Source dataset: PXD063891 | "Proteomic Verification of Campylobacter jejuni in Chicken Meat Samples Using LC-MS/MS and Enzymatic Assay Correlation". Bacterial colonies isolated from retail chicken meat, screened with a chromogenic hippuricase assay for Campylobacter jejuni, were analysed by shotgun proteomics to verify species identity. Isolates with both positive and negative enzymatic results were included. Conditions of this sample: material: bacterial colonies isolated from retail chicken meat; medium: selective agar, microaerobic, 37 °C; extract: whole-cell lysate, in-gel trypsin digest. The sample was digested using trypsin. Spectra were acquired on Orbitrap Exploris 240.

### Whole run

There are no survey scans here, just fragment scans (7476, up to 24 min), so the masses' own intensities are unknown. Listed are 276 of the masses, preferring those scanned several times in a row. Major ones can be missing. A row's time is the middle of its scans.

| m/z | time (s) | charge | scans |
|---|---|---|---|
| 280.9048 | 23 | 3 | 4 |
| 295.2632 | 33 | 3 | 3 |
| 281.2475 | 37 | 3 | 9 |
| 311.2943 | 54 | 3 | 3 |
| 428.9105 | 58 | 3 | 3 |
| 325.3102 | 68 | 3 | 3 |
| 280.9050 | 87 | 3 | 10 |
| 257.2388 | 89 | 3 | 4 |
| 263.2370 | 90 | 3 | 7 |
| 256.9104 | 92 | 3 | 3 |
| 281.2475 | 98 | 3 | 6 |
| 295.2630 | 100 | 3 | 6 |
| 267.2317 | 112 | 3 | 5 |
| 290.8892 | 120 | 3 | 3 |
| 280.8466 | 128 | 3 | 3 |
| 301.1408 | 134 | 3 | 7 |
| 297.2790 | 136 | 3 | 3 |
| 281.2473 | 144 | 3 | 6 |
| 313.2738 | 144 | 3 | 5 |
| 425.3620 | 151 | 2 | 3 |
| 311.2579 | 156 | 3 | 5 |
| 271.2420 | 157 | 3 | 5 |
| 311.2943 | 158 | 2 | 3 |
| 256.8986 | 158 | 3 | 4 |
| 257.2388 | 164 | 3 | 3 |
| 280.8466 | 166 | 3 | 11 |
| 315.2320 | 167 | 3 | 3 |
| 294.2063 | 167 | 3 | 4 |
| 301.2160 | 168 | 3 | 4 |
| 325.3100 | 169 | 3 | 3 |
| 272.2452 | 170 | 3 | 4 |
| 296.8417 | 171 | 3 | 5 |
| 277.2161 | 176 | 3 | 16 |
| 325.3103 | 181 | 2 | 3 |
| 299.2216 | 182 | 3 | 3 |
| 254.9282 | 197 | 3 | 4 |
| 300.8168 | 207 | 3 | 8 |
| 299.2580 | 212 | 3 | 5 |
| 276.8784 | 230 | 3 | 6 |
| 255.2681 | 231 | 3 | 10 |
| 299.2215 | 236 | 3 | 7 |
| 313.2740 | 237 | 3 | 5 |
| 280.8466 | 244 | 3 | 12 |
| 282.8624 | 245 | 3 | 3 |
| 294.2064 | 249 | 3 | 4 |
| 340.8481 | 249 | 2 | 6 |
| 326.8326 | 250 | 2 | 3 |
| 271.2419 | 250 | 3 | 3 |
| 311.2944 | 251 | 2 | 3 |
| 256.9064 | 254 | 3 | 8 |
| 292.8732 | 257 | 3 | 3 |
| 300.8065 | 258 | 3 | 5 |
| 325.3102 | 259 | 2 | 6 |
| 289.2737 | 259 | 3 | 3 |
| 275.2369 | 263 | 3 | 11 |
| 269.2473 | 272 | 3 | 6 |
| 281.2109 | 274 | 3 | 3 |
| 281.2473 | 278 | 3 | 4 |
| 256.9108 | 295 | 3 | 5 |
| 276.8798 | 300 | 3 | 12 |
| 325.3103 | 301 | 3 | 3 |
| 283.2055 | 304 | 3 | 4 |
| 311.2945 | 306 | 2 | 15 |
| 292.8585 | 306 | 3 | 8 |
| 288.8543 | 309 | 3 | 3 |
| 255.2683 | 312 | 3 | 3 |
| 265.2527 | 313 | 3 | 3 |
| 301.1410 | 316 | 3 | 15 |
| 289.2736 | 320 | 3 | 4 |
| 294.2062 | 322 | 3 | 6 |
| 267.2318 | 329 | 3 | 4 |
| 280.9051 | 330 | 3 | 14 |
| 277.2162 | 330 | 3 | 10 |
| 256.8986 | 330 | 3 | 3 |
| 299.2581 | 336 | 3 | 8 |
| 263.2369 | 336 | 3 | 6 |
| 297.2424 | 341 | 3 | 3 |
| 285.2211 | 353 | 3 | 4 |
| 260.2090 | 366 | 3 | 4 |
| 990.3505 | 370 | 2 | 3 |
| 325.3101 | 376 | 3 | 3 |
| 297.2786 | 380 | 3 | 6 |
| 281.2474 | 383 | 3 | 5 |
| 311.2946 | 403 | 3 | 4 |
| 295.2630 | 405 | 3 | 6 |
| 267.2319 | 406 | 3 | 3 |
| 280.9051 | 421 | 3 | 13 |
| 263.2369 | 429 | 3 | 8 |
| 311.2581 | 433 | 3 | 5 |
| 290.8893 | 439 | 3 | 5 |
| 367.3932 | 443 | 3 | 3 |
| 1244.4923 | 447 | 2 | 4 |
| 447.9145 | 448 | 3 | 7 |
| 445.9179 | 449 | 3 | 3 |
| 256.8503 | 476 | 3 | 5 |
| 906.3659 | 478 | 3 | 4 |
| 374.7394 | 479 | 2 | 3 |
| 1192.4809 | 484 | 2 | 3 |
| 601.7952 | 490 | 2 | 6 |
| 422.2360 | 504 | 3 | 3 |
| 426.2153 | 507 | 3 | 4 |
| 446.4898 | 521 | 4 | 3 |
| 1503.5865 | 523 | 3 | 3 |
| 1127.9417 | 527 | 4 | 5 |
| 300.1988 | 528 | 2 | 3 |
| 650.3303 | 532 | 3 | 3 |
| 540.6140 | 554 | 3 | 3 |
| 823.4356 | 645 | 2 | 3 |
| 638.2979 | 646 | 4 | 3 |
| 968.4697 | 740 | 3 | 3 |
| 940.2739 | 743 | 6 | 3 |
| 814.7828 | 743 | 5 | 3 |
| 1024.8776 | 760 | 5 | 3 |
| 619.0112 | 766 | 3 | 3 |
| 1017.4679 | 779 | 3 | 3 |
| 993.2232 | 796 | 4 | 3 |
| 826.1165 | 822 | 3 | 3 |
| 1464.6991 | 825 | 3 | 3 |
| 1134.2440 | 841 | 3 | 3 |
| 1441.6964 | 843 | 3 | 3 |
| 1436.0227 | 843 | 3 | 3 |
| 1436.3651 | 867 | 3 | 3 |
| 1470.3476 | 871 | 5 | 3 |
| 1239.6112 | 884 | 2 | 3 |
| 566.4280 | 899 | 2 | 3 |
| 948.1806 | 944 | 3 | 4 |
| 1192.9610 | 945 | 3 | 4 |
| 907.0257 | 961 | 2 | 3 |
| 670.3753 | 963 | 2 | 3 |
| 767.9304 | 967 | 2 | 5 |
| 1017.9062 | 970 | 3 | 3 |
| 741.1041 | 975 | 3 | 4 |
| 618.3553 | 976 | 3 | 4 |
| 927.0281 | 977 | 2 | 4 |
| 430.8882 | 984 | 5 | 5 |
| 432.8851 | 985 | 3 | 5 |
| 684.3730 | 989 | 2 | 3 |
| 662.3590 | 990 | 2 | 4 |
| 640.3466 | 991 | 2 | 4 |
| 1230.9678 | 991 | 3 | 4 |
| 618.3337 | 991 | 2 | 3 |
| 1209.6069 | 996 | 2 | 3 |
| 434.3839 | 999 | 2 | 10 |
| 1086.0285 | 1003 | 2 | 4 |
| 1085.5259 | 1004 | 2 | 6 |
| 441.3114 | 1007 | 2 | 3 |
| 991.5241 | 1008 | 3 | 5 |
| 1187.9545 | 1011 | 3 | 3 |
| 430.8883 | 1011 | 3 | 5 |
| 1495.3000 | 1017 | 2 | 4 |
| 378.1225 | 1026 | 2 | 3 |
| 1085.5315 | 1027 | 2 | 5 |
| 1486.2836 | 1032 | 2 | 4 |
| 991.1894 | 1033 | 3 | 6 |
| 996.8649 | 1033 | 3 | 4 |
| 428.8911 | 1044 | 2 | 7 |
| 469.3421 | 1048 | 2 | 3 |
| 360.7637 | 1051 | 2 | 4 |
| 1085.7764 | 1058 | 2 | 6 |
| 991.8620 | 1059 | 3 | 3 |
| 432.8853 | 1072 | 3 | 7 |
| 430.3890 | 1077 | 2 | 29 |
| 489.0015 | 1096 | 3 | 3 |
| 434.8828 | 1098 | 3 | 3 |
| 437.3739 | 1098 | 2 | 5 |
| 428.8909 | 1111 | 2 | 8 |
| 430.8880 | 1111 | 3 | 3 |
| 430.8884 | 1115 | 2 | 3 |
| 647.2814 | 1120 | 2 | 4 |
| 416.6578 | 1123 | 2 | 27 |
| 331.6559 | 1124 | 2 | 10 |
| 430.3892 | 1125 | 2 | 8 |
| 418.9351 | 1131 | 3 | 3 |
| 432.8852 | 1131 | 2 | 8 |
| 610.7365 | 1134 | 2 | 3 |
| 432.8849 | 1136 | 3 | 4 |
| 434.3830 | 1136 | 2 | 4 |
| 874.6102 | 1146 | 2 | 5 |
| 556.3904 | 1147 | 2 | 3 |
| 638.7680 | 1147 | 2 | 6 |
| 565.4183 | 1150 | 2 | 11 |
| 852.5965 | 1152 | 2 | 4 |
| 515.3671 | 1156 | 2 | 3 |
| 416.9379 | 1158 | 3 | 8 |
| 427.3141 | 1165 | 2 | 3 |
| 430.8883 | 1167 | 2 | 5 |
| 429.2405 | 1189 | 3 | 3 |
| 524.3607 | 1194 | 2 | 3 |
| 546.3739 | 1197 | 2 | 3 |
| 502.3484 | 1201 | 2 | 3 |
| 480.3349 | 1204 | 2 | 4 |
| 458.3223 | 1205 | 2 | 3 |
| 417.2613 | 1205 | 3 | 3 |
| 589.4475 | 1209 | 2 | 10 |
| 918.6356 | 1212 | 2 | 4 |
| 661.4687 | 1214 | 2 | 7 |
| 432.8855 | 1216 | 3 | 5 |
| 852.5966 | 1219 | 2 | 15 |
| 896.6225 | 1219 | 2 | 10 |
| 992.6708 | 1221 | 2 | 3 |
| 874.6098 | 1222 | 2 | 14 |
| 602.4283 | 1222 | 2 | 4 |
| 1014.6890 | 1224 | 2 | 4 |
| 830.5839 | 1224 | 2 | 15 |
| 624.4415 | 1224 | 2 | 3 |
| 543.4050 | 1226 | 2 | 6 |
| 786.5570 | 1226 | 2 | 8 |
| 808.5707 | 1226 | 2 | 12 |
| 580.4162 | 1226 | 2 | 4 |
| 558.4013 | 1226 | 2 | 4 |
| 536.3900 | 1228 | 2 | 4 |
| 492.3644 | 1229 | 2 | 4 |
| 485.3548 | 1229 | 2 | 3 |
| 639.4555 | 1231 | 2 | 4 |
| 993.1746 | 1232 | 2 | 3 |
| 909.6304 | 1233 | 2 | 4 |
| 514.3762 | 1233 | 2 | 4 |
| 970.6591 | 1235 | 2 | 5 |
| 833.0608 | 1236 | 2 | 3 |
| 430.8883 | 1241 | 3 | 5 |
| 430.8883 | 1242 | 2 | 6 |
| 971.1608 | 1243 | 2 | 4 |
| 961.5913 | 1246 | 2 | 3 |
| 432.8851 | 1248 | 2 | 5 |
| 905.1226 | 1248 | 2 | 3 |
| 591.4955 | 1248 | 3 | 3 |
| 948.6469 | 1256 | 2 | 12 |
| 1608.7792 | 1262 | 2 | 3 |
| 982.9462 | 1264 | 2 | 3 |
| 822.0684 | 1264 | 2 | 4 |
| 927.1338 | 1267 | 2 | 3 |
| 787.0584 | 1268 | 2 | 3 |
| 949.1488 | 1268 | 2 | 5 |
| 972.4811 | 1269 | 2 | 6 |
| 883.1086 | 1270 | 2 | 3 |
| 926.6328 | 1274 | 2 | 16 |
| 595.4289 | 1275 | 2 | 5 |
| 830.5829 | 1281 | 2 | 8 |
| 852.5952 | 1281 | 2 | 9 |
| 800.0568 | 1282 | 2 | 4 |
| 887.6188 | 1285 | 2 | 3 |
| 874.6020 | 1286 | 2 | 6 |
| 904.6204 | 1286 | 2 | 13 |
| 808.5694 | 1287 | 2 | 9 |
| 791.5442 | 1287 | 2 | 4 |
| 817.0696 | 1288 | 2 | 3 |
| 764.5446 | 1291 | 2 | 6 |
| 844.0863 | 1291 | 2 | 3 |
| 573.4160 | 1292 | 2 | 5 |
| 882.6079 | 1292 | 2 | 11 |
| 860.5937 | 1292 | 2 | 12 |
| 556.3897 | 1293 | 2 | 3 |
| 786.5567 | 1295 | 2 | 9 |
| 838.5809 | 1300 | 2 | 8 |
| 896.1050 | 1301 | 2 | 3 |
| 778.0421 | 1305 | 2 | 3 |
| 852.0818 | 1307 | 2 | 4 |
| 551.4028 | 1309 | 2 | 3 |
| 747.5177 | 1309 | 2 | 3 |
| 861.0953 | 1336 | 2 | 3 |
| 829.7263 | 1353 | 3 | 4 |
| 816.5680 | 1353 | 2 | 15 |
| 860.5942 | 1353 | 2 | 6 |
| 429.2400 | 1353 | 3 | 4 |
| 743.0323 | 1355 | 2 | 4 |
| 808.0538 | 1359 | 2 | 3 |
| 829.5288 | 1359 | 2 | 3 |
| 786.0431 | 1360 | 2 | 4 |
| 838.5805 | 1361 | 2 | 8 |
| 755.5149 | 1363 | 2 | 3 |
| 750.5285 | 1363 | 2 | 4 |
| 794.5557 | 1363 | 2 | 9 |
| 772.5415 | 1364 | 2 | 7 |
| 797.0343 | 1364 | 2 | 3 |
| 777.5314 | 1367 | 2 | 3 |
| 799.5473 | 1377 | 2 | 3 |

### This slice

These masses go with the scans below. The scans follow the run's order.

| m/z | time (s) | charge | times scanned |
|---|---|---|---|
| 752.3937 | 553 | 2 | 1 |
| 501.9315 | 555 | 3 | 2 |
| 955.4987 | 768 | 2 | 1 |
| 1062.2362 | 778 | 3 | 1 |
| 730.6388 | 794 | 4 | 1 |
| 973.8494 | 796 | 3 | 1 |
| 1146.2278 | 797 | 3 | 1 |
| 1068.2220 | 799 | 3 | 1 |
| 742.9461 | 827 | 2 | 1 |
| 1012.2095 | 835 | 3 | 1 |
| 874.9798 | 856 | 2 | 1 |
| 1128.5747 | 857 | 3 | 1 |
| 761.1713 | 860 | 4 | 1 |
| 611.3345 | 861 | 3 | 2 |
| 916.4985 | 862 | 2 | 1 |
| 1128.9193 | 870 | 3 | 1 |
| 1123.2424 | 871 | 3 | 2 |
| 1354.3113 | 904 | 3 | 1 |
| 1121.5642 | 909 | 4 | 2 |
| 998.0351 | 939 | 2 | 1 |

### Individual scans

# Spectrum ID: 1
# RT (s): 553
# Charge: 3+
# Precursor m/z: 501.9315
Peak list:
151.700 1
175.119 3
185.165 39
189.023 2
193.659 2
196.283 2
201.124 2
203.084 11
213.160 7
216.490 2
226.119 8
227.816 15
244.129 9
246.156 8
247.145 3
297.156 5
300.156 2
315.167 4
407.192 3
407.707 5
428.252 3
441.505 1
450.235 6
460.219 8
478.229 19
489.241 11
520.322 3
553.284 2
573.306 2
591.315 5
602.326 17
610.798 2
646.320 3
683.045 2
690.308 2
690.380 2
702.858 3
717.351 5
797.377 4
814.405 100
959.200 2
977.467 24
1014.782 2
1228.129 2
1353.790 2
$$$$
Candidate: VLADKYPDLNEAR (high)
Annotated peaks: 175.119 -> y1 +R; 246.156 -> y2 +A; 489.241 -> y4 +NE; 602.326 -> y5 +L; 717.351 -> y6 +D; 814.405 -> y7 +P; 407.707 -> y7^2; 977.467 -> y8 +Y; 553.284 -> y9^2 +K; 610.798 -> y10^2 +D; 646.320 -> y11^2 +A; 702.858 -> y12^2 +L; 213.160 -> b2 +VL; 690.380 -> b6; 797.377 -> y7-NH3; 185.165 -> a2; 244.129 -> internal-DK; 300.156 -> internal-LAD; 315.167 -> internal-ADK; 407.192 -> internal-DKY; 428.252 -> internal-LADK; 478.229 -> internal-ADKY

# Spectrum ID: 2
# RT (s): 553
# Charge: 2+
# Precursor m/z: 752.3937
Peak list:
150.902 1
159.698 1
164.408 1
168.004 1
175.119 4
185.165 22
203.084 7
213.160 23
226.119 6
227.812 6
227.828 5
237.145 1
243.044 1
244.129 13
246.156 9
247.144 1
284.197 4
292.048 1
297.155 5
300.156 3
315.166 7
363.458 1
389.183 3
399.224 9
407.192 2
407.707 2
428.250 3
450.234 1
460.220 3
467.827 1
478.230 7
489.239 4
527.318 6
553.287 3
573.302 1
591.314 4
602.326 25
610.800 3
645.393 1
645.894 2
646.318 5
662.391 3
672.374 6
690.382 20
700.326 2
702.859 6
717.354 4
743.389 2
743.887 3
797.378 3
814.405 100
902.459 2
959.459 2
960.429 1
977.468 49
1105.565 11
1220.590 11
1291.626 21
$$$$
Same neutral mass as scan 1, in a different charge state and at about the same time. The peaks in common include scan 1's y6, y7, y7^2, y8, y9^2, y10^2, y11^2 and y12^2.
Candidate: VLADKYPDLNEAR (high)
Annotated peaks: 175.119 -> y1 +R; 246.156 -> y2 +A; 489.239 -> y4 +NE; 602.326 -> y5 +L; 717.354 -> y6 +D; 814.405 -> y7 +P; 407.707 -> y7^2; 977.468 -> y8 +Y; 1105.565 -> y9 +K; 553.287 -> y9^2; 1220.590 -> y10 +D; 610.800 -> y10^2; 1291.626 -> y11 +A; 646.318 -> y11^2; 702.859 -> y12^2 +L; 213.160 -> b2 +VL; 284.197 -> b3 +A; 399.224 -> b4 +D; 527.318 -> b5 +K; 690.382 -> b6 +Y; 902.459 -> b8 +PD; 700.326 -> y6-NH3; 797.378 -> y7-NH3; 959.459 -> y8-H2O; 672.374 -> b6-H2O; 185.165 -> a2; 662.391 -> a6; 743.389 -> precursor-H2O^2; 743.887 -> precursor-NH3^2; 244.129 -> internal-DK; 300.156 -> internal-LAD; 315.166 -> internal-ADK; 407.192 -> internal-DKY; 428.250 -> internal-LADK; 478.230 -> internal-ADKY

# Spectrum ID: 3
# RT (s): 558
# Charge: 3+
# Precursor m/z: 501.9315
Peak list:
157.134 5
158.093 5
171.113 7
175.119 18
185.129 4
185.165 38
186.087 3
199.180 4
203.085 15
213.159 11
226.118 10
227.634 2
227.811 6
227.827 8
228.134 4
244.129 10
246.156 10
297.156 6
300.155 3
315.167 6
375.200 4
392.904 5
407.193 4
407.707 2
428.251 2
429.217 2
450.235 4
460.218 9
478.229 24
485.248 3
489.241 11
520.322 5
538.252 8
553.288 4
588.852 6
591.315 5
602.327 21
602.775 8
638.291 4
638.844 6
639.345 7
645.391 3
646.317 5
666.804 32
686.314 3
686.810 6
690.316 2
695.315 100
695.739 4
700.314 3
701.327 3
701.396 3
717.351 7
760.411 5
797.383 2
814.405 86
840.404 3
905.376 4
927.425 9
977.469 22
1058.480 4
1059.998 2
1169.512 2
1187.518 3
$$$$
Same precursor as scan 1 and at about the same time. The peaks in common include scan 1's y4, y5, y6, y7, y7^2, y8, y9^2 and y11^2.
Candidate: VLADKYPDLNEAR (high)
Annotated peaks: 175.119 -> y1 +R; 246.156 -> y2 +A; 375.200 -> y3 +E; 489.241 -> y4 +N; 602.327 -> y5 +L; 717.351 -> y6 +D; 814.405 -> y7 +P; 407.707 -> y7^2; 977.469 -> y8 +Y; 553.288 -> y9^2 +K; 646.317 -> y11^2 +AD; 213.159 -> b2 +VL; 158.093 -> y1-NH3; 797.383 -> y7-NH3; 185.165 -> a2; 300.155 -> internal-LAD; 315.167 -> internal-ADK; 407.193 -> internal-DKY; 428.251 -> internal-LADK; 478.229 -> internal-ADKY

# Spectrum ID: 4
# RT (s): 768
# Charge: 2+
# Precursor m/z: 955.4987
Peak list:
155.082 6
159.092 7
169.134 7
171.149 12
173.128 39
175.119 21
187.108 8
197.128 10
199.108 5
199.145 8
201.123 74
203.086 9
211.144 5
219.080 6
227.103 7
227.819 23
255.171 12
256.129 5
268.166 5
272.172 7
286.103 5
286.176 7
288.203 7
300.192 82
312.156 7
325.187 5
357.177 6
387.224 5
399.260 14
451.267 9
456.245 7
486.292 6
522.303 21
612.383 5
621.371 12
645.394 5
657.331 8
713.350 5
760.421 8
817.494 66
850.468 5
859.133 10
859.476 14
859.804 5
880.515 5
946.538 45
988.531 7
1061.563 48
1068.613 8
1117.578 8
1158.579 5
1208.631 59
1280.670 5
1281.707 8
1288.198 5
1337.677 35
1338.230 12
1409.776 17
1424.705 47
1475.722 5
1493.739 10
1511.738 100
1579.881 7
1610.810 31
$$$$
Candidate: SLVVSSEFDEPVVAYLR (high)
Annotated peaks: 175.119 -> y1 +R; 288.203 -> y2 +L; 451.267 -> y3 +Y; 522.303 -> y4 +A; 621.371 -> y5 +V; 817.494 -> y7 +PV; 946.538 -> y8 +E; 1061.563 -> y9 +D; 1208.631 -> y10 +F; 1337.677 -> y11 +E; 1424.705 -> y12 +S; 1511.738 -> y13 +S; 1610.810 -> y14 +V; 201.123 -> b2 +SL; 300.192 -> b3 +V; 399.260 -> b4 +V; 486.292 -> b5 +S; 1493.739 -> y13-H2O; 173.128 -> a2; 169.134 -> internal-PV-CO; 171.149 -> internal-VV-CO; 187.108 -> internal-VS; 197.128 -> internal-PV; 199.108 -> internal-EP-CO; 199.145 -> internal-VV; 227.103 -> internal-EP; 268.166 -> internal-VVS-H2O; 286.176 -> internal-VVS

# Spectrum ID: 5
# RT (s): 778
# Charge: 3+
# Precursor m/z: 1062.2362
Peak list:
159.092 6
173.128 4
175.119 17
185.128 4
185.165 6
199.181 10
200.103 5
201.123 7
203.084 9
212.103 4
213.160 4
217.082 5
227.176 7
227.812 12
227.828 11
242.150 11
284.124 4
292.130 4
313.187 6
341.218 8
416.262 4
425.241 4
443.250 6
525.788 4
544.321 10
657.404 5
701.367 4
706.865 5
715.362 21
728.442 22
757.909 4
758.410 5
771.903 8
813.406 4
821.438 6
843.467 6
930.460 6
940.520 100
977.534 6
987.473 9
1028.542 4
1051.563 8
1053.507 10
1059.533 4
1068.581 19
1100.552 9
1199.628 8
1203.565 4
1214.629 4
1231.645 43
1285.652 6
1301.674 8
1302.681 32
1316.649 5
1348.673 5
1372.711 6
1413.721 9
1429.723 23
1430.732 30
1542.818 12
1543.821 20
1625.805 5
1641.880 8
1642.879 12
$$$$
Candidate: LLSEPEFKDLEAGIVIQAYQPDALGAIQR (high)
Annotated peaks: 175.119 -> y1 +R; 416.262 -> y3 +IQ; 544.321 -> y5 +GA; 657.404 -> y6 +L; 728.442 -> y7 +A; 843.467 -> y8 +D; 940.520 -> y9 +P; 1068.581 -> y10 +Q; 1231.645 -> y11 +Y; 1302.681 -> y12 +A; 1430.732 -> y13 +Q; 1543.821 -> y14 +I; 1642.879 -> y15 +V; 227.176 -> b2 +LL; 443.250 -> b4 +SE; 1059.533 -> b9; 1301.674 -> b11 +LE; 1372.711 -> b12 +A; 1429.723 -> b13 +G; 715.362 -> b13^2; 1542.818 -> b14 +I; 771.903 -> b14^2; 1641.880 -> b15 +V; 821.438 -> b15^2; 977.534 -> b18^2 +IQA; 1051.563 -> y10-NH3; 525.788 -> y10-H2O^2; 1214.629 -> y11-NH3; 1285.652 -> y12-NH3; 1413.721 -> y13-NH3; 706.865 -> y13-H2O^2; 425.241 -> b4-H2O; 199.181 -> a2; 173.128 -> internal-LS-CO; 185.128 -> internal-AL; 185.165 -> internal-IV-CO; 200.103 -> internal-QA; 201.123 -> internal-LS; 213.160 -> internal-IV; 217.082 -> internal-SE; 242.150 -> internal-IQ; 284.124 -> internal-PDA; 292.130 -> internal-YQ; 313.187 -> internal-IQA; 341.218 -> internal-VIQ

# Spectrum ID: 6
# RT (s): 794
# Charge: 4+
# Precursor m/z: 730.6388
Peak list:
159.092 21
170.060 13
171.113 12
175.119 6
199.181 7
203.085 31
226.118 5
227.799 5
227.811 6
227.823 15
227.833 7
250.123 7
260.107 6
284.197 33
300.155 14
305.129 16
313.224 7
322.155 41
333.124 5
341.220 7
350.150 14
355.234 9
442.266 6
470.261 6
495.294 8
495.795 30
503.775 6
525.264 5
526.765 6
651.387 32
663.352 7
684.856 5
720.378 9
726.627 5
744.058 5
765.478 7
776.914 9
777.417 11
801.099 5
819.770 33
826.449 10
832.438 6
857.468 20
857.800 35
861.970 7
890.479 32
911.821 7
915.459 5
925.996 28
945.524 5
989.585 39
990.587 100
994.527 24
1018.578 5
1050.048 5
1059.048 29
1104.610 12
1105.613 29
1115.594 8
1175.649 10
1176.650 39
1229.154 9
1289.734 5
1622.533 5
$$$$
Candidate: WYIGGLIEHAGAVLAFTNPTINSYRR (high)
Annotated peaks: 175.119 -> y1 +R; 503.775 -> y8^2; 684.856 -> y11^2 +FTN; 720.378 -> y12^2 +A; 776.914 -> y13^2 +L; 826.449 -> y14^2 +V; 861.970 -> y15^2 +A; 890.479 -> y16^2 +G; 925.996 -> y17^2 +A; 994.527 -> y18^2 +H; 663.352 -> y18^3; 1059.048 -> y19^2 +E; 1115.594 -> y20^2 +I; 744.058 -> y20^3; 1229.154 -> y23^2 +GGL; 819.770 -> y23^3; 857.468 -> y24^3 +I; 911.821 -> y25^3 +Y; 350.150 -> b2 +WY; 1050.048 -> y19-H2O^2; 322.155 -> a2; 341.220 -> internal-IGGL; 159.092 -> imm(W); 777.417 -> y13^2 M+1; 857.800 -> y24^3 M+1
Probable co-eluting peptide: GLIADPQLPFFIK (2+, m/z 729.92): 171.113 -> b2; 284.197 -> b3; 355.234 -> b4; 470.261 -> b5; 651.387 -> y5; 989.585 -> y8; 1104.610 -> y9; 1175.649 -> y10

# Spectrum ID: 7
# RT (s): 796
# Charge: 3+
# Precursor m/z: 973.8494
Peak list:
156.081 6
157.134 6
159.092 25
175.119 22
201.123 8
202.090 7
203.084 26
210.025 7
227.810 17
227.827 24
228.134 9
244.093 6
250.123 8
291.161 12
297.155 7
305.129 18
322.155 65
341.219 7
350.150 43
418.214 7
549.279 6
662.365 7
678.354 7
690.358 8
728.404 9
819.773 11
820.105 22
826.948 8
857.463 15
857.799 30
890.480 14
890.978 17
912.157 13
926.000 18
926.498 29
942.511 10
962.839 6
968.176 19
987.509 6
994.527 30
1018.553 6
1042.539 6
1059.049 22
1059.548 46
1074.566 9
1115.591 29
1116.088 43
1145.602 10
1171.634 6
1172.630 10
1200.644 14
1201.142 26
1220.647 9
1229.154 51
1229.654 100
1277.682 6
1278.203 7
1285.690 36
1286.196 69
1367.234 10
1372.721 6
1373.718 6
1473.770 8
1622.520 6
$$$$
Same neutral mass as scan 6, at another charge and at about the same time. The peaks in common include that scan's y16^2, y17^2, y18^2, y19^2, y20^2, y23^2, y23^3 and y24^3.
Candidate: WYIGGLIEHAGAVLAFTNPTINSYRR (fairly high)
Annotated peaks: 175.119 -> y1 +R; 291.161 -> y4^2 +SYR; 890.480 -> y16^2; 926.000 -> y17^2 +A; 994.527 -> y18^2 +H; 1059.049 -> y19^2 +E; 1115.591 -> y20^2 +I; 1200.644 -> y22^2 +GL; 1229.154 -> y23^2 +G; 819.773 -> y23^3; 1285.690 -> y24^2 +I; 857.463 -> y24^3; 1367.234 -> y25^2 +Y; 350.150 -> b2 +WY; 690.358 -> b6; 1220.647 -> y23-NH3^2; 322.155 -> a2; 662.365 -> a6; 968.176 -> precursor-NH3^3; 228.134 -> internal-IGG; 341.219 -> internal-IGGL; 159.092 -> imm(W); 820.105 -> y23^3 M+1; 857.799 -> y24^3 M+1; 890.978 -> y16^2 M+1; 926.498 -> y17^2 M+1; 1059.548 -> y19^2 M+1; 1116.088 -> y20^2 M+1; 1201.142 -> y22^2 M+1; 1229.654 -> y23^2 M+1; 1286.196 -> y24^2 M+1

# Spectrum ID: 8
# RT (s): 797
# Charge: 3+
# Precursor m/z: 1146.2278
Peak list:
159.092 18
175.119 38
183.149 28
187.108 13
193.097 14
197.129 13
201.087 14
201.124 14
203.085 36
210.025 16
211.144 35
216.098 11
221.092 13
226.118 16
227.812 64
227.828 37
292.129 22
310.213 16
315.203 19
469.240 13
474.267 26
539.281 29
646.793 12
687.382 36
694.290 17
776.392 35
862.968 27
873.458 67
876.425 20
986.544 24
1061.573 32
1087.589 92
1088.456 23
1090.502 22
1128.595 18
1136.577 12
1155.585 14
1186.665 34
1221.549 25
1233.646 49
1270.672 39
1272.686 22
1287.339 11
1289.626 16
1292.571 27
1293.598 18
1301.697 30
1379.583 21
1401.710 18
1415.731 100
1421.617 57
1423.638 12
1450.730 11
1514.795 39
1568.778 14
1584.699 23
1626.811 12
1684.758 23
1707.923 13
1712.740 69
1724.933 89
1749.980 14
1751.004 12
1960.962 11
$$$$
Candidate: GYIPREEGGMMAEYQPLVNDVTLWNVAVER (high)
Annotated peaks: 175.119 -> y1 +R; 474.267 -> y4 +AVE; 687.382 -> y6 +NV; 873.458 -> y7 +W; 986.544 -> y8 +L; 1087.589 -> y9 +T; 1186.665 -> y10 +V; 1301.697 -> y11 +D; 1415.731 -> y12 +N; 1514.795 -> y13 +V; 1724.933 -> y15 +PL; 862.968 -> y15^2; 221.092 -> b2 +GY; 1090.502 -> b10; 1221.549 -> b11 +M; 1292.571 -> b12 +A; 646.793 -> b12^2; 1421.617 -> b13 +E; 1584.699 -> b14 +Y; 1712.740 -> b15 +Q; 1707.923 -> y15-NH3; 203.085 -> b2-H2O; 193.097 -> a2; 183.149 -> internal-IP-CO; 201.087 -> internal-AE; 201.124 -> internal-VT; 211.144 -> internal-IP; 226.118 -> internal-QP; 292.129 -> internal-YQ; 310.213 -> internal-PLV; 539.281 -> internal-PLVND; 159.092 -> imm(W)

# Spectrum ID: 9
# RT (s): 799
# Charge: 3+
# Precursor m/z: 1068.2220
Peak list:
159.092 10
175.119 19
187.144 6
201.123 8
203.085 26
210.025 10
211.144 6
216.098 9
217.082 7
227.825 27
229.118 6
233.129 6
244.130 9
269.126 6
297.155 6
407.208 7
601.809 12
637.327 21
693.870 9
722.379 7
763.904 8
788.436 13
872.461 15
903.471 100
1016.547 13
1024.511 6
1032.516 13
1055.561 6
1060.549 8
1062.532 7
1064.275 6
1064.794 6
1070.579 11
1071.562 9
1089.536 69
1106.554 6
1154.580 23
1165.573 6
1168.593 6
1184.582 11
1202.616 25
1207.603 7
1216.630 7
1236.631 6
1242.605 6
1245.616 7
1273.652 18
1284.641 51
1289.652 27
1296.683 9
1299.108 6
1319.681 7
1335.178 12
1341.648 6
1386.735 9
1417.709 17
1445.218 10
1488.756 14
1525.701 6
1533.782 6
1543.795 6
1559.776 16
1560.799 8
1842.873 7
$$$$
Candidate: SMATGKLVDIGEAIGTVAAQSIGEPGTQLTMR (fairly high)
Annotated peaks: 175.119 -> y1 +R; 407.208 -> y3 +TM; 1032.516 -> y9; 1089.536 -> y10 +G; 1289.652 -> y12 +SI; 1417.709 -> y13 +Q; 1488.756 -> y14 +A; 1559.776 -> y15 +A; 788.436 -> b8; 903.471 -> b9 +D; 1016.547 -> b10 +I; 1202.616 -> b12 +GE; 601.809 -> b12^2; 1273.652 -> b13 +A; 637.327 -> b13^2; 1386.735 -> b14 +I; 693.870 -> b14^2; 722.379 -> b15^2 +G; 1055.561 -> b11-H2O; 763.904 -> b16-H2O^2; 201.123 -> internal-TV; 203.085 -> internal-MA; 216.098 -> internal-QS; 229.118 -> internal-DI

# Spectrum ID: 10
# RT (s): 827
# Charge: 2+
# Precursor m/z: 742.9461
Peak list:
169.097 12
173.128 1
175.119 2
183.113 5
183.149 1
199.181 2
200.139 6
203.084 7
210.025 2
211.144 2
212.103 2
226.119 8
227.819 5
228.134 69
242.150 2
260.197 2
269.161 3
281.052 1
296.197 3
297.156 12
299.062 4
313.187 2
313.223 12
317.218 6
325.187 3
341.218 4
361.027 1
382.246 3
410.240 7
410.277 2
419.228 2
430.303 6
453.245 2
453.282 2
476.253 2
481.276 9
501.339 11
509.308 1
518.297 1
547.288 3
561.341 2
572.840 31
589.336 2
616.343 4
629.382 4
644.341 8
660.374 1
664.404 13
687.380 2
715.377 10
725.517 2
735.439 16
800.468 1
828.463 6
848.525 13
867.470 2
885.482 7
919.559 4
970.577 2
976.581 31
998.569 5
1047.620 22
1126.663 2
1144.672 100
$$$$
Candidate: GGLLPAGALAYALGLK (high)
Annotated peaks: 260.197 -> y2 +LK; 317.218 -> y3 +G; 430.303 -> y4 +L; 501.339 -> y5 +A; 664.404 -> y6 +Y; 735.439 -> y7 +A; 848.525 -> y8 +L; 919.559 -> y9 +A; 976.581 -> y10 +G; 1047.620 -> y11 +A; 1144.672 -> y12 +P; 572.840 -> y12^2; 629.382 -> y13^2 +L; 228.134 -> b3 +GGL; 341.218 -> b4 +L; 509.308 -> b6 +PA; 200.139 -> a3; 313.223 -> a4; 169.097 -> internal-PA; 183.149 -> internal-LP-CO; 211.144 -> internal-LP; 226.119 -> internal-PAG; 242.150 -> internal-GAL; 297.156 -> internal-PAGA; 313.187 -> internal-AGAL; 410.240 -> internal-PAGAL; 419.228 -> internal-ALAY; 481.276 -> internal-PAGALA

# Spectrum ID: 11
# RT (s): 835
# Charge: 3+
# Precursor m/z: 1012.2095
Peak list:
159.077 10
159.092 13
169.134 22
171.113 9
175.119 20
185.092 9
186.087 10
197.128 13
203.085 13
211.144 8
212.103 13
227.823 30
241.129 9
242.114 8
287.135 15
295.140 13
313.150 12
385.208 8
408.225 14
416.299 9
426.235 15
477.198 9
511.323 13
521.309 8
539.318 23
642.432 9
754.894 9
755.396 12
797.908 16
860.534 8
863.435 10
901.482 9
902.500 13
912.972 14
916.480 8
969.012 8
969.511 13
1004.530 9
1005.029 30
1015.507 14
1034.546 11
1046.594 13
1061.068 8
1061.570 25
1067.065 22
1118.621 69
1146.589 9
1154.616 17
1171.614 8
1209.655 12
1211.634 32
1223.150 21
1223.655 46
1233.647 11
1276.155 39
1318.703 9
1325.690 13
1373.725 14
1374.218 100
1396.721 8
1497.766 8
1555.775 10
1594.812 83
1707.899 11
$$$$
Candidate: LGVDTVFGLPGGTILPTYDPLFETDKIR (fairly high)
Annotated peaks: 175.119 -> y1 +R; 416.299 -> y3 +KI; 1118.621 -> y9; 1233.647 -> y10 +D; 1396.721 -> y11 +Y; 1497.766 -> y12 +T; 1594.812 -> y13 +P; 797.908 -> y13^2; 1707.899 -> y14 +L; 1067.065 -> y19^2; 171.113 -> b2 +LG; 385.208 -> b4 +VD; 902.500 -> b9; 1374.218 -> b26^2; 212.103 -> internal-PGG; 313.150 -> internal-PGGT; 426.235 -> internal-PGGTI; 477.198 -> internal-PTYD; 539.318 -> internal-PGGTIL

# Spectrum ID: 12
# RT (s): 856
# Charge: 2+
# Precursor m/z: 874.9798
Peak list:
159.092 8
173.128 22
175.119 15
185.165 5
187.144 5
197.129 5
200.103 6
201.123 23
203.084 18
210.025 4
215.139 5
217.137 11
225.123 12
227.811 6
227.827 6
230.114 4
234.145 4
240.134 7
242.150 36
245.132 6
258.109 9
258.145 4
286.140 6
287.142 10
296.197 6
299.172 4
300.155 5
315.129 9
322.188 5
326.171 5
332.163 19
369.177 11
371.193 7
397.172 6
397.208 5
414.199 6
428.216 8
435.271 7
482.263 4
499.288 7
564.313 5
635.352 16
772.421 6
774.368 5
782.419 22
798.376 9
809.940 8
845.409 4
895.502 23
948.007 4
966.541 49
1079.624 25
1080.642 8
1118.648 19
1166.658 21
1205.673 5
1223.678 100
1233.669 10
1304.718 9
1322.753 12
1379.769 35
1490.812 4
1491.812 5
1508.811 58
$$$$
Candidate: SLMIADPETFALLLSK (fairly high)
Annotated peaks: 234.145 -> y2 +SK; 1118.648 -> y10; 1233.669 -> y11 +D; 1304.718 -> y12 +A; 201.123 -> b2 +SL; 332.163 -> b3 +M; 173.128 -> a2

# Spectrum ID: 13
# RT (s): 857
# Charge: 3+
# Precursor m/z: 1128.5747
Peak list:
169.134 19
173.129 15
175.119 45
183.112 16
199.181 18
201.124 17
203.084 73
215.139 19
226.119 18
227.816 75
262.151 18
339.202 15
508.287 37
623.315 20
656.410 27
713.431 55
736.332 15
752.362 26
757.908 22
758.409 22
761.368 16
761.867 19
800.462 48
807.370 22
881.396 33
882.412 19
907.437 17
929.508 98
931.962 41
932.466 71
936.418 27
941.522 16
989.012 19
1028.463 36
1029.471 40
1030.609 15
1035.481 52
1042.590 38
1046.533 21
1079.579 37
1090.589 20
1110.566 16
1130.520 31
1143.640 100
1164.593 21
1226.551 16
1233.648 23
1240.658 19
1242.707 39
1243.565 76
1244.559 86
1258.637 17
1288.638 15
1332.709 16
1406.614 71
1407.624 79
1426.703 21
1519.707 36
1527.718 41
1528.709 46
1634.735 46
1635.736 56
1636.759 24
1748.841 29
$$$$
Candidate: VM[Oxidation]TTFGVFGTVLSIDEADNQVTIESGPGTILR (fairly high)
Annotated peaks: 175.119 -> y1 +R; 656.410 -> y6; 713.431 -> y7 +G; 800.462 -> y8 +S; 929.508 -> y9 +E; 1042.590 -> y10 +I; 1143.640 -> y11 +T; 1242.707 -> y12 +V; 1046.533 -> y30^3; 752.362 -> b7; 183.112 -> b2-CH4SO

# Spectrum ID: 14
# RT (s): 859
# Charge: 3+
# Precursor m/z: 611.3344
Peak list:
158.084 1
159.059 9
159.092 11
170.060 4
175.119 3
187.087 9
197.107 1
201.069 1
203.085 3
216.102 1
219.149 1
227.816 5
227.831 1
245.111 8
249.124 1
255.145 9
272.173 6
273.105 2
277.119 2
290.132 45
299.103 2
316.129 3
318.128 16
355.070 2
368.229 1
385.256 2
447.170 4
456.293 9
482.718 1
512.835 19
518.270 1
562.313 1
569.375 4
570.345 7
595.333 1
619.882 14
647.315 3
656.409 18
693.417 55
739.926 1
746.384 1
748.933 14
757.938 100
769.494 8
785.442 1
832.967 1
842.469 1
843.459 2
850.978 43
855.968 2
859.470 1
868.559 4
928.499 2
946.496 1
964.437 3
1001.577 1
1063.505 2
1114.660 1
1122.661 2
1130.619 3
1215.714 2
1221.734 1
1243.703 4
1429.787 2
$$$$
Candidate: MWEFVDRVISLALPR (high)
Annotated peaks: 175.119 -> y1 +R; 272.173 -> y2 +P; 385.256 -> y3 +L; 456.293 -> y4 +A; 569.375 -> y5 +L; 656.409 -> y6 +S; 769.494 -> y7 +I; 868.559 -> y8 +V; 512.835 -> y9^2 +R; 570.345 -> y10^2 +D; 619.882 -> y11^2 +V; 693.417 -> y12^2 +F; 757.938 -> y13^2 +E; 850.978 -> y14^2 +W; 318.128 -> b2 +MW; 447.170 -> b3 +E; 964.437 -> b7; 482.718 -> b7^2; 1063.505 -> b8 +V; 255.145 -> y2-NH3; 368.229 -> y3-NH3; 1122.661 -> y10-NH3; 1221.734 -> y11-NH3; 748.933 -> y13-H2O^2; 842.469 -> y14-NH3^2; 290.132 -> a2; 249.124 -> internal-EF-CO; 277.119 -> internal-EF; 316.129 -> internal-WE; 518.270 -> internal-FVDR; 159.092 -> imm(W)

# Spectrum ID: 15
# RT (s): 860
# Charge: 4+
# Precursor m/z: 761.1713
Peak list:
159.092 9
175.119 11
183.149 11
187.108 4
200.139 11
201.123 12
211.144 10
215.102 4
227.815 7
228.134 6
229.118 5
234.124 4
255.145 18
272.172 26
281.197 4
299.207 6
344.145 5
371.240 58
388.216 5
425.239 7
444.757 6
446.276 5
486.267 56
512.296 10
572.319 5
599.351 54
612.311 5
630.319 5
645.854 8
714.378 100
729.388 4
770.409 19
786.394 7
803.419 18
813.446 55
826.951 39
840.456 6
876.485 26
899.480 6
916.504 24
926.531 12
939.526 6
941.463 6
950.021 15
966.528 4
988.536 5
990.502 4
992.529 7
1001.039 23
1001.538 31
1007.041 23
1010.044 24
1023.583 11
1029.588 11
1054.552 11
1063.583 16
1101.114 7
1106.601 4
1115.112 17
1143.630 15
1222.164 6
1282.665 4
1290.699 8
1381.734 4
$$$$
Candidate: AKVFGNWILNFVLGRDTSPLVDLDVPR (high)
Annotated peaks: 175.119 -> y1 +R; 272.172 -> y2 +P; 371.240 -> y3 +V; 486.267 -> y4 +D; 599.351 -> y5 +L; 714.378 -> y6 +D; 813.446 -> y7 +V; 926.531 -> y8 +L; 1023.583 -> y9 +P; 512.296 -> y9^2; 770.409 -> y14^2; 826.951 -> y15^2 +L; 876.485 -> y16^2 +V; 950.021 -> y17^2 +F; 1007.041 -> y18^2 +N; 1063.583 -> y19^2 +L; 200.139 -> b2 +AK; 299.207 -> b3 +V; 446.276 -> b4 +F; 803.419 -> b7 +GNW; 916.504 -> b8 +I; 1029.588 -> b9 +L; 1143.630 -> b10 +N; 572.319 -> b10^2; 1290.699 -> b11 +F; 645.854 -> b11^2; 966.528 -> b17^2; 1010.044 -> b18^2 +S; 1115.112 -> b20^2 +PL; 1222.164 -> b22^2 +VD; 255.145 -> y2-NH3; 281.197 -> b3-H2O; 786.394 -> b7-NH3; 899.480 -> b8-NH3; 1001.039 -> b18-H2O^2; 1001.538 -> b18-NH3^2; 1106.601 -> b20-NH3^2; 183.149 -> internal-PL-CO; 187.108 -> internal-VD-CO; 201.123 -> internal-DL-CO; 211.144 -> internal-PL; 215.102 -> internal-VD; 228.134 -> internal-LN; 229.118 -> internal-DL; 344.145 -> internal-DLD; 425.239 -> internal-PLVD; 159.092 -> imm(W)

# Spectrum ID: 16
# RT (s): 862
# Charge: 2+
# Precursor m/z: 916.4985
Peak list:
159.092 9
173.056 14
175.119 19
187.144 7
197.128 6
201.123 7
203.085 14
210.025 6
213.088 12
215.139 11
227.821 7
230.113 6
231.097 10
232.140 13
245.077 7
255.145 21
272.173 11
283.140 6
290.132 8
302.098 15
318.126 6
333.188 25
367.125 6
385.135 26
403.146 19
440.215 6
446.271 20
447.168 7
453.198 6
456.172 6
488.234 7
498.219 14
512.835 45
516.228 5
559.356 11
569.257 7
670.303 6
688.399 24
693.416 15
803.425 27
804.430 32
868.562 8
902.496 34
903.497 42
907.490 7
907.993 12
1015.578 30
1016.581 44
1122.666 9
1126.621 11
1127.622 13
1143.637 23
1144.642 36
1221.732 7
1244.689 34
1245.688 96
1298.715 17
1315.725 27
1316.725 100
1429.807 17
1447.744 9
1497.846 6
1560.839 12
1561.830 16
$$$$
Same neutral mass as scan 14, at another charge and at about the same time. Recurring here: that scan's b2, b3, y1, y2, y8, y9^2 and y12^2.
Candidate: MWEFVDRVISLALPR (high)
Annotated peaks: 175.119 -> y1 +R; 272.173 -> y2 +P; 868.562 -> y8; 512.835 -> y9^2 +R; 693.416 -> y12^2 +FVD; 318.126 -> b2 +MW; 447.168 -> b3 +E; 1447.744 -> b12; 1560.839 -> b13 +L; 255.145 -> y2-NH3; 1122.666 -> y10-NH3; 1221.732 -> y11-NH3; 1497.846 -> y13-NH3; 290.132 -> a2; 907.490 -> precursor-H2O^2; 907.993 -> precursor-NH3^2; 159.092 -> imm(W); 1561.830 -> b13 M+1
Probable co-eluting peptide: GDETLATQLVDEIITGR (2+, m/z 915.98): 173.056 -> b2; 232.140 -> y2; 302.098 -> b3; 333.188 -> y3; 403.146 -> b4; 446.271 -> y4; 516.228 -> b5; 559.356 -> y5; 688.399 -> y6; 803.425 -> y7; 902.496 -> y8; 1015.578 -> y9; 1143.637 -> y10; 1244.689 -> y11; 1315.725 -> y12

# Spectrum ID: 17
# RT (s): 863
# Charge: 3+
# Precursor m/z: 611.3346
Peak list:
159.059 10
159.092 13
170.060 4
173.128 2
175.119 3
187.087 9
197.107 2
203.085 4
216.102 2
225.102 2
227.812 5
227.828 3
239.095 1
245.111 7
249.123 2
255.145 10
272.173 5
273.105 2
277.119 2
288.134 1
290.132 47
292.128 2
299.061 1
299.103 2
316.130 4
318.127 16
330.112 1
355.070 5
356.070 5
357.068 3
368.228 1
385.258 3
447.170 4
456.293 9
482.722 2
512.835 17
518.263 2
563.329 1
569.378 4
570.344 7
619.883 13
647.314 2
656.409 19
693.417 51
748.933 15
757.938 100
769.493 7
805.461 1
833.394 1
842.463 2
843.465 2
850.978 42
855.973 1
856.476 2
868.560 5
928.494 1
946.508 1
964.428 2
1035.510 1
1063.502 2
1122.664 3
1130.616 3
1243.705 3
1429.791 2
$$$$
Same neutral mass as scan 16, in a different charge state and at about the same time. Shared peaks include that scan's b2, b3, y1, y2, y8, y9^2 and y12^2.
Candidate: MWEFVDRVISLALPR (high)
Annotated peaks: 175.119 -> y1 +R; 272.173 -> y2 +P; 385.258 -> y3 +L; 456.293 -> y4 +A; 569.378 -> y5 +L; 656.409 -> y6 +S; 769.493 -> y7 +I; 868.560 -> y8 +V; 512.835 -> y9^2 +R; 570.344 -> y10^2 +D; 619.883 -> y11^2 +V; 693.417 -> y12^2 +F; 757.938 -> y13^2 +E; 850.978 -> y14^2 +W; 318.127 -> b2 +MW; 447.170 -> b3 +E; 964.428 -> b7; 482.722 -> b7^2; 1063.502 -> b8 +V; 255.145 -> y2-NH3; 368.228 -> y3-NH3; 1122.664 -> y10-NH3; 748.933 -> y13-H2O^2; 842.463 -> y14-NH3^2; 290.132 -> a2; 1035.510 -> a8; 249.123 -> internal-EF-CO; 277.119 -> internal-EF; 288.134 -> internal-WE-CO; 316.130 -> internal-WE; 159.092 -> imm(W)

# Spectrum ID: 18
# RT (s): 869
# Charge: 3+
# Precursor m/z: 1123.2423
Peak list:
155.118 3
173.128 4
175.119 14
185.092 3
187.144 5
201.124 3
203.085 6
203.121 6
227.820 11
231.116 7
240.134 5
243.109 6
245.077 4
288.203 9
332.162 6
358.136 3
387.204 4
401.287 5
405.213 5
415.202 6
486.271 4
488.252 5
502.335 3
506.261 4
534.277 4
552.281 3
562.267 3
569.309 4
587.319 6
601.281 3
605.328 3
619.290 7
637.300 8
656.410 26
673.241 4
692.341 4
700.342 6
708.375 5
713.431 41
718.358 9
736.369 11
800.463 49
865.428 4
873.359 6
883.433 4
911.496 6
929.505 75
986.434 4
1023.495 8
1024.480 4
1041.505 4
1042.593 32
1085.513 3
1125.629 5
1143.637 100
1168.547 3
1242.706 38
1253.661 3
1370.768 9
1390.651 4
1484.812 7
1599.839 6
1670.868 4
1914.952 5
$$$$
Relative to scan 13, this peptide measures about 16.00 Da lighter. The peaks in common include that scan's y1, y6, y7, y8, y9, y10, y11 and y12. Moved by the same mass: that scan's b7 to 736.369.
Candidate: VMTTFGVFGTVLSIDEADNQVTIESGPGTILR (high)
Annotated peaks: 175.119 -> y1 +R; 288.203 -> y2 +L; 401.287 -> y3 +I; 502.335 -> y4 +T; 656.410 -> y6 +PG; 713.431 -> y7 +G; 800.463 -> y8 +S; 929.505 -> y9 +E; 1042.593 -> y10 +I; 1143.637 -> y11 +T; 1242.706 -> y12 +V; 1370.768 -> y13 +Q; 1484.812 -> y14 +N; 1599.839 -> y15 +D; 1670.868 -> y16 +A; 1914.952 -> y18 +DE; 231.116 -> b2 +VM; 332.162 -> b3 +T; 637.300 -> b6 +TFG; 736.369 -> b7 +V; 883.433 -> b8 +F; 1041.505 -> b10 +GT; 1253.661 -> b12 +VL; 911.496 -> y9-H2O; 1125.629 -> y11-H2O; 415.202 -> b4-H2O; 562.267 -> b5-H2O; 619.290 -> b6-H2O; 718.358 -> b7-H2O; 865.428 -> b8-H2O; 1023.495 -> b10-H2O; 203.121 -> a2; 708.375 -> a7; 173.128 -> internal-TV-CO; 201.124 -> internal-TV; 243.109 -> internal-NQ; 245.077 -> internal-DE; 358.136 -> internal-DNQ; 405.213 -> internal-TFGV

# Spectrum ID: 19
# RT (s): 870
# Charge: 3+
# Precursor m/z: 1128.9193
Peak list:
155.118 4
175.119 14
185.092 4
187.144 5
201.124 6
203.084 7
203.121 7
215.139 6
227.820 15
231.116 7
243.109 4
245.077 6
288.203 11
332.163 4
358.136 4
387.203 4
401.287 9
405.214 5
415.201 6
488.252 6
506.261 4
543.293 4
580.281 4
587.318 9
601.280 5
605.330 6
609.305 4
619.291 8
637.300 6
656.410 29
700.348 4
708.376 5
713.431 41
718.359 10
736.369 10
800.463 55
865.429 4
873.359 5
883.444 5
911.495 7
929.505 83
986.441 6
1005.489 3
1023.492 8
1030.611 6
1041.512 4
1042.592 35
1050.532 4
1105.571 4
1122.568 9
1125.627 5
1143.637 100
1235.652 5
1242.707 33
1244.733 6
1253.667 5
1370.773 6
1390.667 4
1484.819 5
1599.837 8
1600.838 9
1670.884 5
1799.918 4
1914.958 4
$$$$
Candidate: VM[Oxidation]TTFGVFGTVLSIDEADNQVTIESGPGTILR selected as M+1 (fairly high)
Annotated peaks: 175.119 -> y1 +R; 288.203 -> y2 +L; 401.287 -> y3 +I; 656.410 -> y6 +PGT; 713.431 -> y7 +G; 800.463 -> y8 +S; 929.505 -> y9 +E; 1042.592 -> y10 +I; 1143.637 -> y11 +T; 1242.707 -> y12 +V; 1370.773 -> y13 +Q; 1484.819 -> y14 +N; 1599.837 -> y15 +D; 1670.884 -> y16 +A; 1799.918 -> y17 +E; 1914.958 -> y18 +D; 911.495 -> y9-H2O; 1125.627 -> y11-H2O; 1105.571 -> y21-H2O^2; 1122.568 -> precursor-H2O^3; 187.144 -> internal-TI-CO; 201.124 -> internal-TV; 215.139 -> internal-TI; 243.109 -> internal-NQ; 245.077 -> internal-DE; 358.136 -> internal-DNQ; 405.214 -> internal-TFGV; 1600.838 -> y15 M+1

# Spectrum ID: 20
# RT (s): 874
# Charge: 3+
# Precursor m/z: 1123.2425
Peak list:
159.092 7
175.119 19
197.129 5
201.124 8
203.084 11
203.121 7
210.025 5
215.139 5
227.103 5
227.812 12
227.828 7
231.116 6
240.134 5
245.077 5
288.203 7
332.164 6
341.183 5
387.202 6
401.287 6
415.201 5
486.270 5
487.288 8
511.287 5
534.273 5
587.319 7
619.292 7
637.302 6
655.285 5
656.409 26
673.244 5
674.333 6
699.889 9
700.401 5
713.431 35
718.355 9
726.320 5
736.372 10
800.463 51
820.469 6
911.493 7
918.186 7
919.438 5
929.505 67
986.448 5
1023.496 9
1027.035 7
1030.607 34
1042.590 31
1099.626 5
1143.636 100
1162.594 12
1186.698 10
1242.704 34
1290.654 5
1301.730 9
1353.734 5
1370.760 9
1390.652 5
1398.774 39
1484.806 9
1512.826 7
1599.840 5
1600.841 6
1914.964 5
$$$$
The same precursor as scan 18 and at about the same time. Shared peaks include scan 18's y8, y9, y10, y11, y12, y13, y14 and y15.
Candidate: VMTTFGVFGTVLSIDEADNQVTIESGPGTILR (high)
Annotated peaks: 175.119 -> y1 +R; 288.203 -> y2 +L; 401.287 -> y3 +I; 656.409 -> y6 +PGT; 713.431 -> y7 +G; 800.463 -> y8 +S; 929.505 -> y9 +E; 1042.590 -> y10 +I; 1143.636 -> y11 +T; 1242.704 -> y12 +V; 1370.760 -> y13 +Q; 1484.806 -> y14 +N; 1599.840 -> y15 +D; 231.116 -> b2 +VM; 332.164 -> b3 +T; 637.302 -> b6 +TFG; 736.372 -> b7 +V; 911.493 -> y9-H2O; 1353.734 -> y13-NH3; 415.201 -> b4-H2O; 619.292 -> b6-H2O; 718.355 -> b7-H2O; 1023.496 -> b10-H2O; 203.121 -> a2; 197.129 -> internal-TI-H2O; 201.124 -> internal-TV; 215.139 -> internal-TI; 245.077 -> internal-DE; 1600.841 -> y15 M+1

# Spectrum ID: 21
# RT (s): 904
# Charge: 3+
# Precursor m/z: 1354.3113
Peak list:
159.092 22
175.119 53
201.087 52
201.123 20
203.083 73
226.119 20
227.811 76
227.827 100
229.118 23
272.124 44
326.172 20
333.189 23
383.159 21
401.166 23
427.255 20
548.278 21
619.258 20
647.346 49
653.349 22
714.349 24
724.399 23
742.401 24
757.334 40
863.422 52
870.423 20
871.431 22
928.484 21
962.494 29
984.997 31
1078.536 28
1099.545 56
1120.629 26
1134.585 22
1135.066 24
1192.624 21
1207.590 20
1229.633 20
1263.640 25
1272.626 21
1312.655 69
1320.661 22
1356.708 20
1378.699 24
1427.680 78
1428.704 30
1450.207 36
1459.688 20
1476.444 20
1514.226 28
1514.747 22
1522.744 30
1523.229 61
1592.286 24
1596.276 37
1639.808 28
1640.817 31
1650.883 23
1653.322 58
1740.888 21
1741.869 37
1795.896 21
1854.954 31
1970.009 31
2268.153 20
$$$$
Candidate: EAAEAGDLLFGTMDSWVLWNLTGGVN[Deamidated]GGVHVTDVTNASR (high)
Annotated peaks: 175.119 -> y1 +R; 333.189 -> y3 +AS; 548.278 -> y5 +TN; 647.346 -> y6 +V; 863.422 -> y8 +TD; 962.494 -> y9 +V; 1099.545 -> y10 +H; 1312.655 -> y13 +GGV; 1427.680 -> y14 +N[Deamidated]; 714.349 -> y14^2; 1640.817 -> y17 +GGV; 1741.869 -> y18 +T; 871.431 -> y18^2; 1854.954 -> y19 +L; 984.997 -> y20^2 +N; 2268.153 -> y22 +LW; 1134.585 -> y22^2; 1320.661 -> y25^2 +SWV; 1522.744 -> y29^2; 1596.276 -> y30^2 +F; 201.087 -> b2 +EA; 272.124 -> b3 +A; 401.166 -> b4 +E; 757.334 -> b8; 870.423 -> b9 +L; 1514.226 -> y29-NH3^2; 383.159 -> b4-H2O; 201.123 -> internal-VT; 229.118 -> internal-DL; 159.092 -> imm(W)

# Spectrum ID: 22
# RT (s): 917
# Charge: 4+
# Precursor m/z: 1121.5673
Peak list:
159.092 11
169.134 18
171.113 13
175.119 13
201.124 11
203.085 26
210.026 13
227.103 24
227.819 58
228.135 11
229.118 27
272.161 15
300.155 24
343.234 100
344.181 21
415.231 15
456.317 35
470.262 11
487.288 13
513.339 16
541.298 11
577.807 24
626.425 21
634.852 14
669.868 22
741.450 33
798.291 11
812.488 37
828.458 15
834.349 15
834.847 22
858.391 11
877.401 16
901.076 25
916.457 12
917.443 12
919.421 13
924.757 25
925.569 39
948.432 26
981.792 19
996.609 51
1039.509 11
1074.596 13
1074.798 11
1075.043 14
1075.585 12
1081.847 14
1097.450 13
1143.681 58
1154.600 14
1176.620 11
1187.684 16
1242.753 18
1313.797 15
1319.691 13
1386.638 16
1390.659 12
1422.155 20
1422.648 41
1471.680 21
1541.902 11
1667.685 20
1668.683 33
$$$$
Candidate: not identified

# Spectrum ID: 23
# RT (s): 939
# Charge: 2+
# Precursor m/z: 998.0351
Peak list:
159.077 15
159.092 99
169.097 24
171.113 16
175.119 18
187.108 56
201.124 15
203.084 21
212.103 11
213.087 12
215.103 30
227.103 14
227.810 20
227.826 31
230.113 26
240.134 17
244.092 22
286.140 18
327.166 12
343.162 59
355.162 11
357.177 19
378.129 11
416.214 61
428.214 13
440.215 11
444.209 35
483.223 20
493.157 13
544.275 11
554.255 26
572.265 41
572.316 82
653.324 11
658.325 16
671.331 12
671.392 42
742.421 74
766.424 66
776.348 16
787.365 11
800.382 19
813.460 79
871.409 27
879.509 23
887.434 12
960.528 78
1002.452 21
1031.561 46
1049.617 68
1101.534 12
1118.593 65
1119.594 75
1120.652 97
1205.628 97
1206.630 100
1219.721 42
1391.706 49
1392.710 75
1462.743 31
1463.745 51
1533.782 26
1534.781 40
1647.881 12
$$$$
Candidate: AVDFDDLVAGLIPFFVTR (fairly high)
Annotated peaks: 175.119 -> y1 +R; 766.424 -> y6; 879.509 -> y7 +I; 1049.617 -> y9 +GL; 1120.652 -> y10 +A; 1219.721 -> y11 +V; 171.113 -> b2 +AV; 286.140 -> b3 +D; 776.348 -> b7

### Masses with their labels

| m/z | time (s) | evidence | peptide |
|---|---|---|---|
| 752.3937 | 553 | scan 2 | VLADKYPDLNEAR |
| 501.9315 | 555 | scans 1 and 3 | VLADKYPDLNEAR |
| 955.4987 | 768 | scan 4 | SLVVSSEFDEPVVAYLR |
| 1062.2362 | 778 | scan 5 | LLSEPEFKDLEAGIVIQAYQPDALGAIQR |
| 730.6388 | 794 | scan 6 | WYIGGLIEHAGAVLAFTNPTINSYRR |
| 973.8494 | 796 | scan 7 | WYIGGLIEHAGAVLAFTNPTINSYRR |
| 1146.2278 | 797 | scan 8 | GYIPREEGGMMAEYQPLVNDVTLWNVAVER |
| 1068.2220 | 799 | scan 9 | SMATGKLVDIGEAIGTVAAQSIGEPGTQLTMR |
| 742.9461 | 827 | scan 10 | GGLLPAGALAYALGLK |
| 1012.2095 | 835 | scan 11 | LGVDTVFGLPGGTILPTYDPLFETDKIR |
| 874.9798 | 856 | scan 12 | SLMIADPETFALLLSK |
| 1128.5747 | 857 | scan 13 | VM[Oxidation]TTFGVFGTVLSIDEADNQVTIESGPGTILR |
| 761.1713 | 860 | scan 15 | AKVFGNWILNFVLGRDTSPLVDLDVPR |
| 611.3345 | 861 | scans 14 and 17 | MWEFVDRVISLALPR |
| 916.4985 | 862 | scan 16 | MWEFVDRVISLALPR |
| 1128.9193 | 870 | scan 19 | VM[Oxidation]TTFGVFGTVLSIDEADNQVTIESGPGTILR selected as M+1 |
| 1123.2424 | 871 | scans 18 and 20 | VMTTFGVFGTVLSIDEADNQVTIESGPGTILR |
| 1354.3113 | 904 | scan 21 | EAAEAGDLLFGTMDSWVLWNLTGGVN[Deamidated]GGVHVTDVTNASR |
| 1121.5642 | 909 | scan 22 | unknown |
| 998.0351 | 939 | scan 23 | AVDFDDLVAGLIPFFVTR |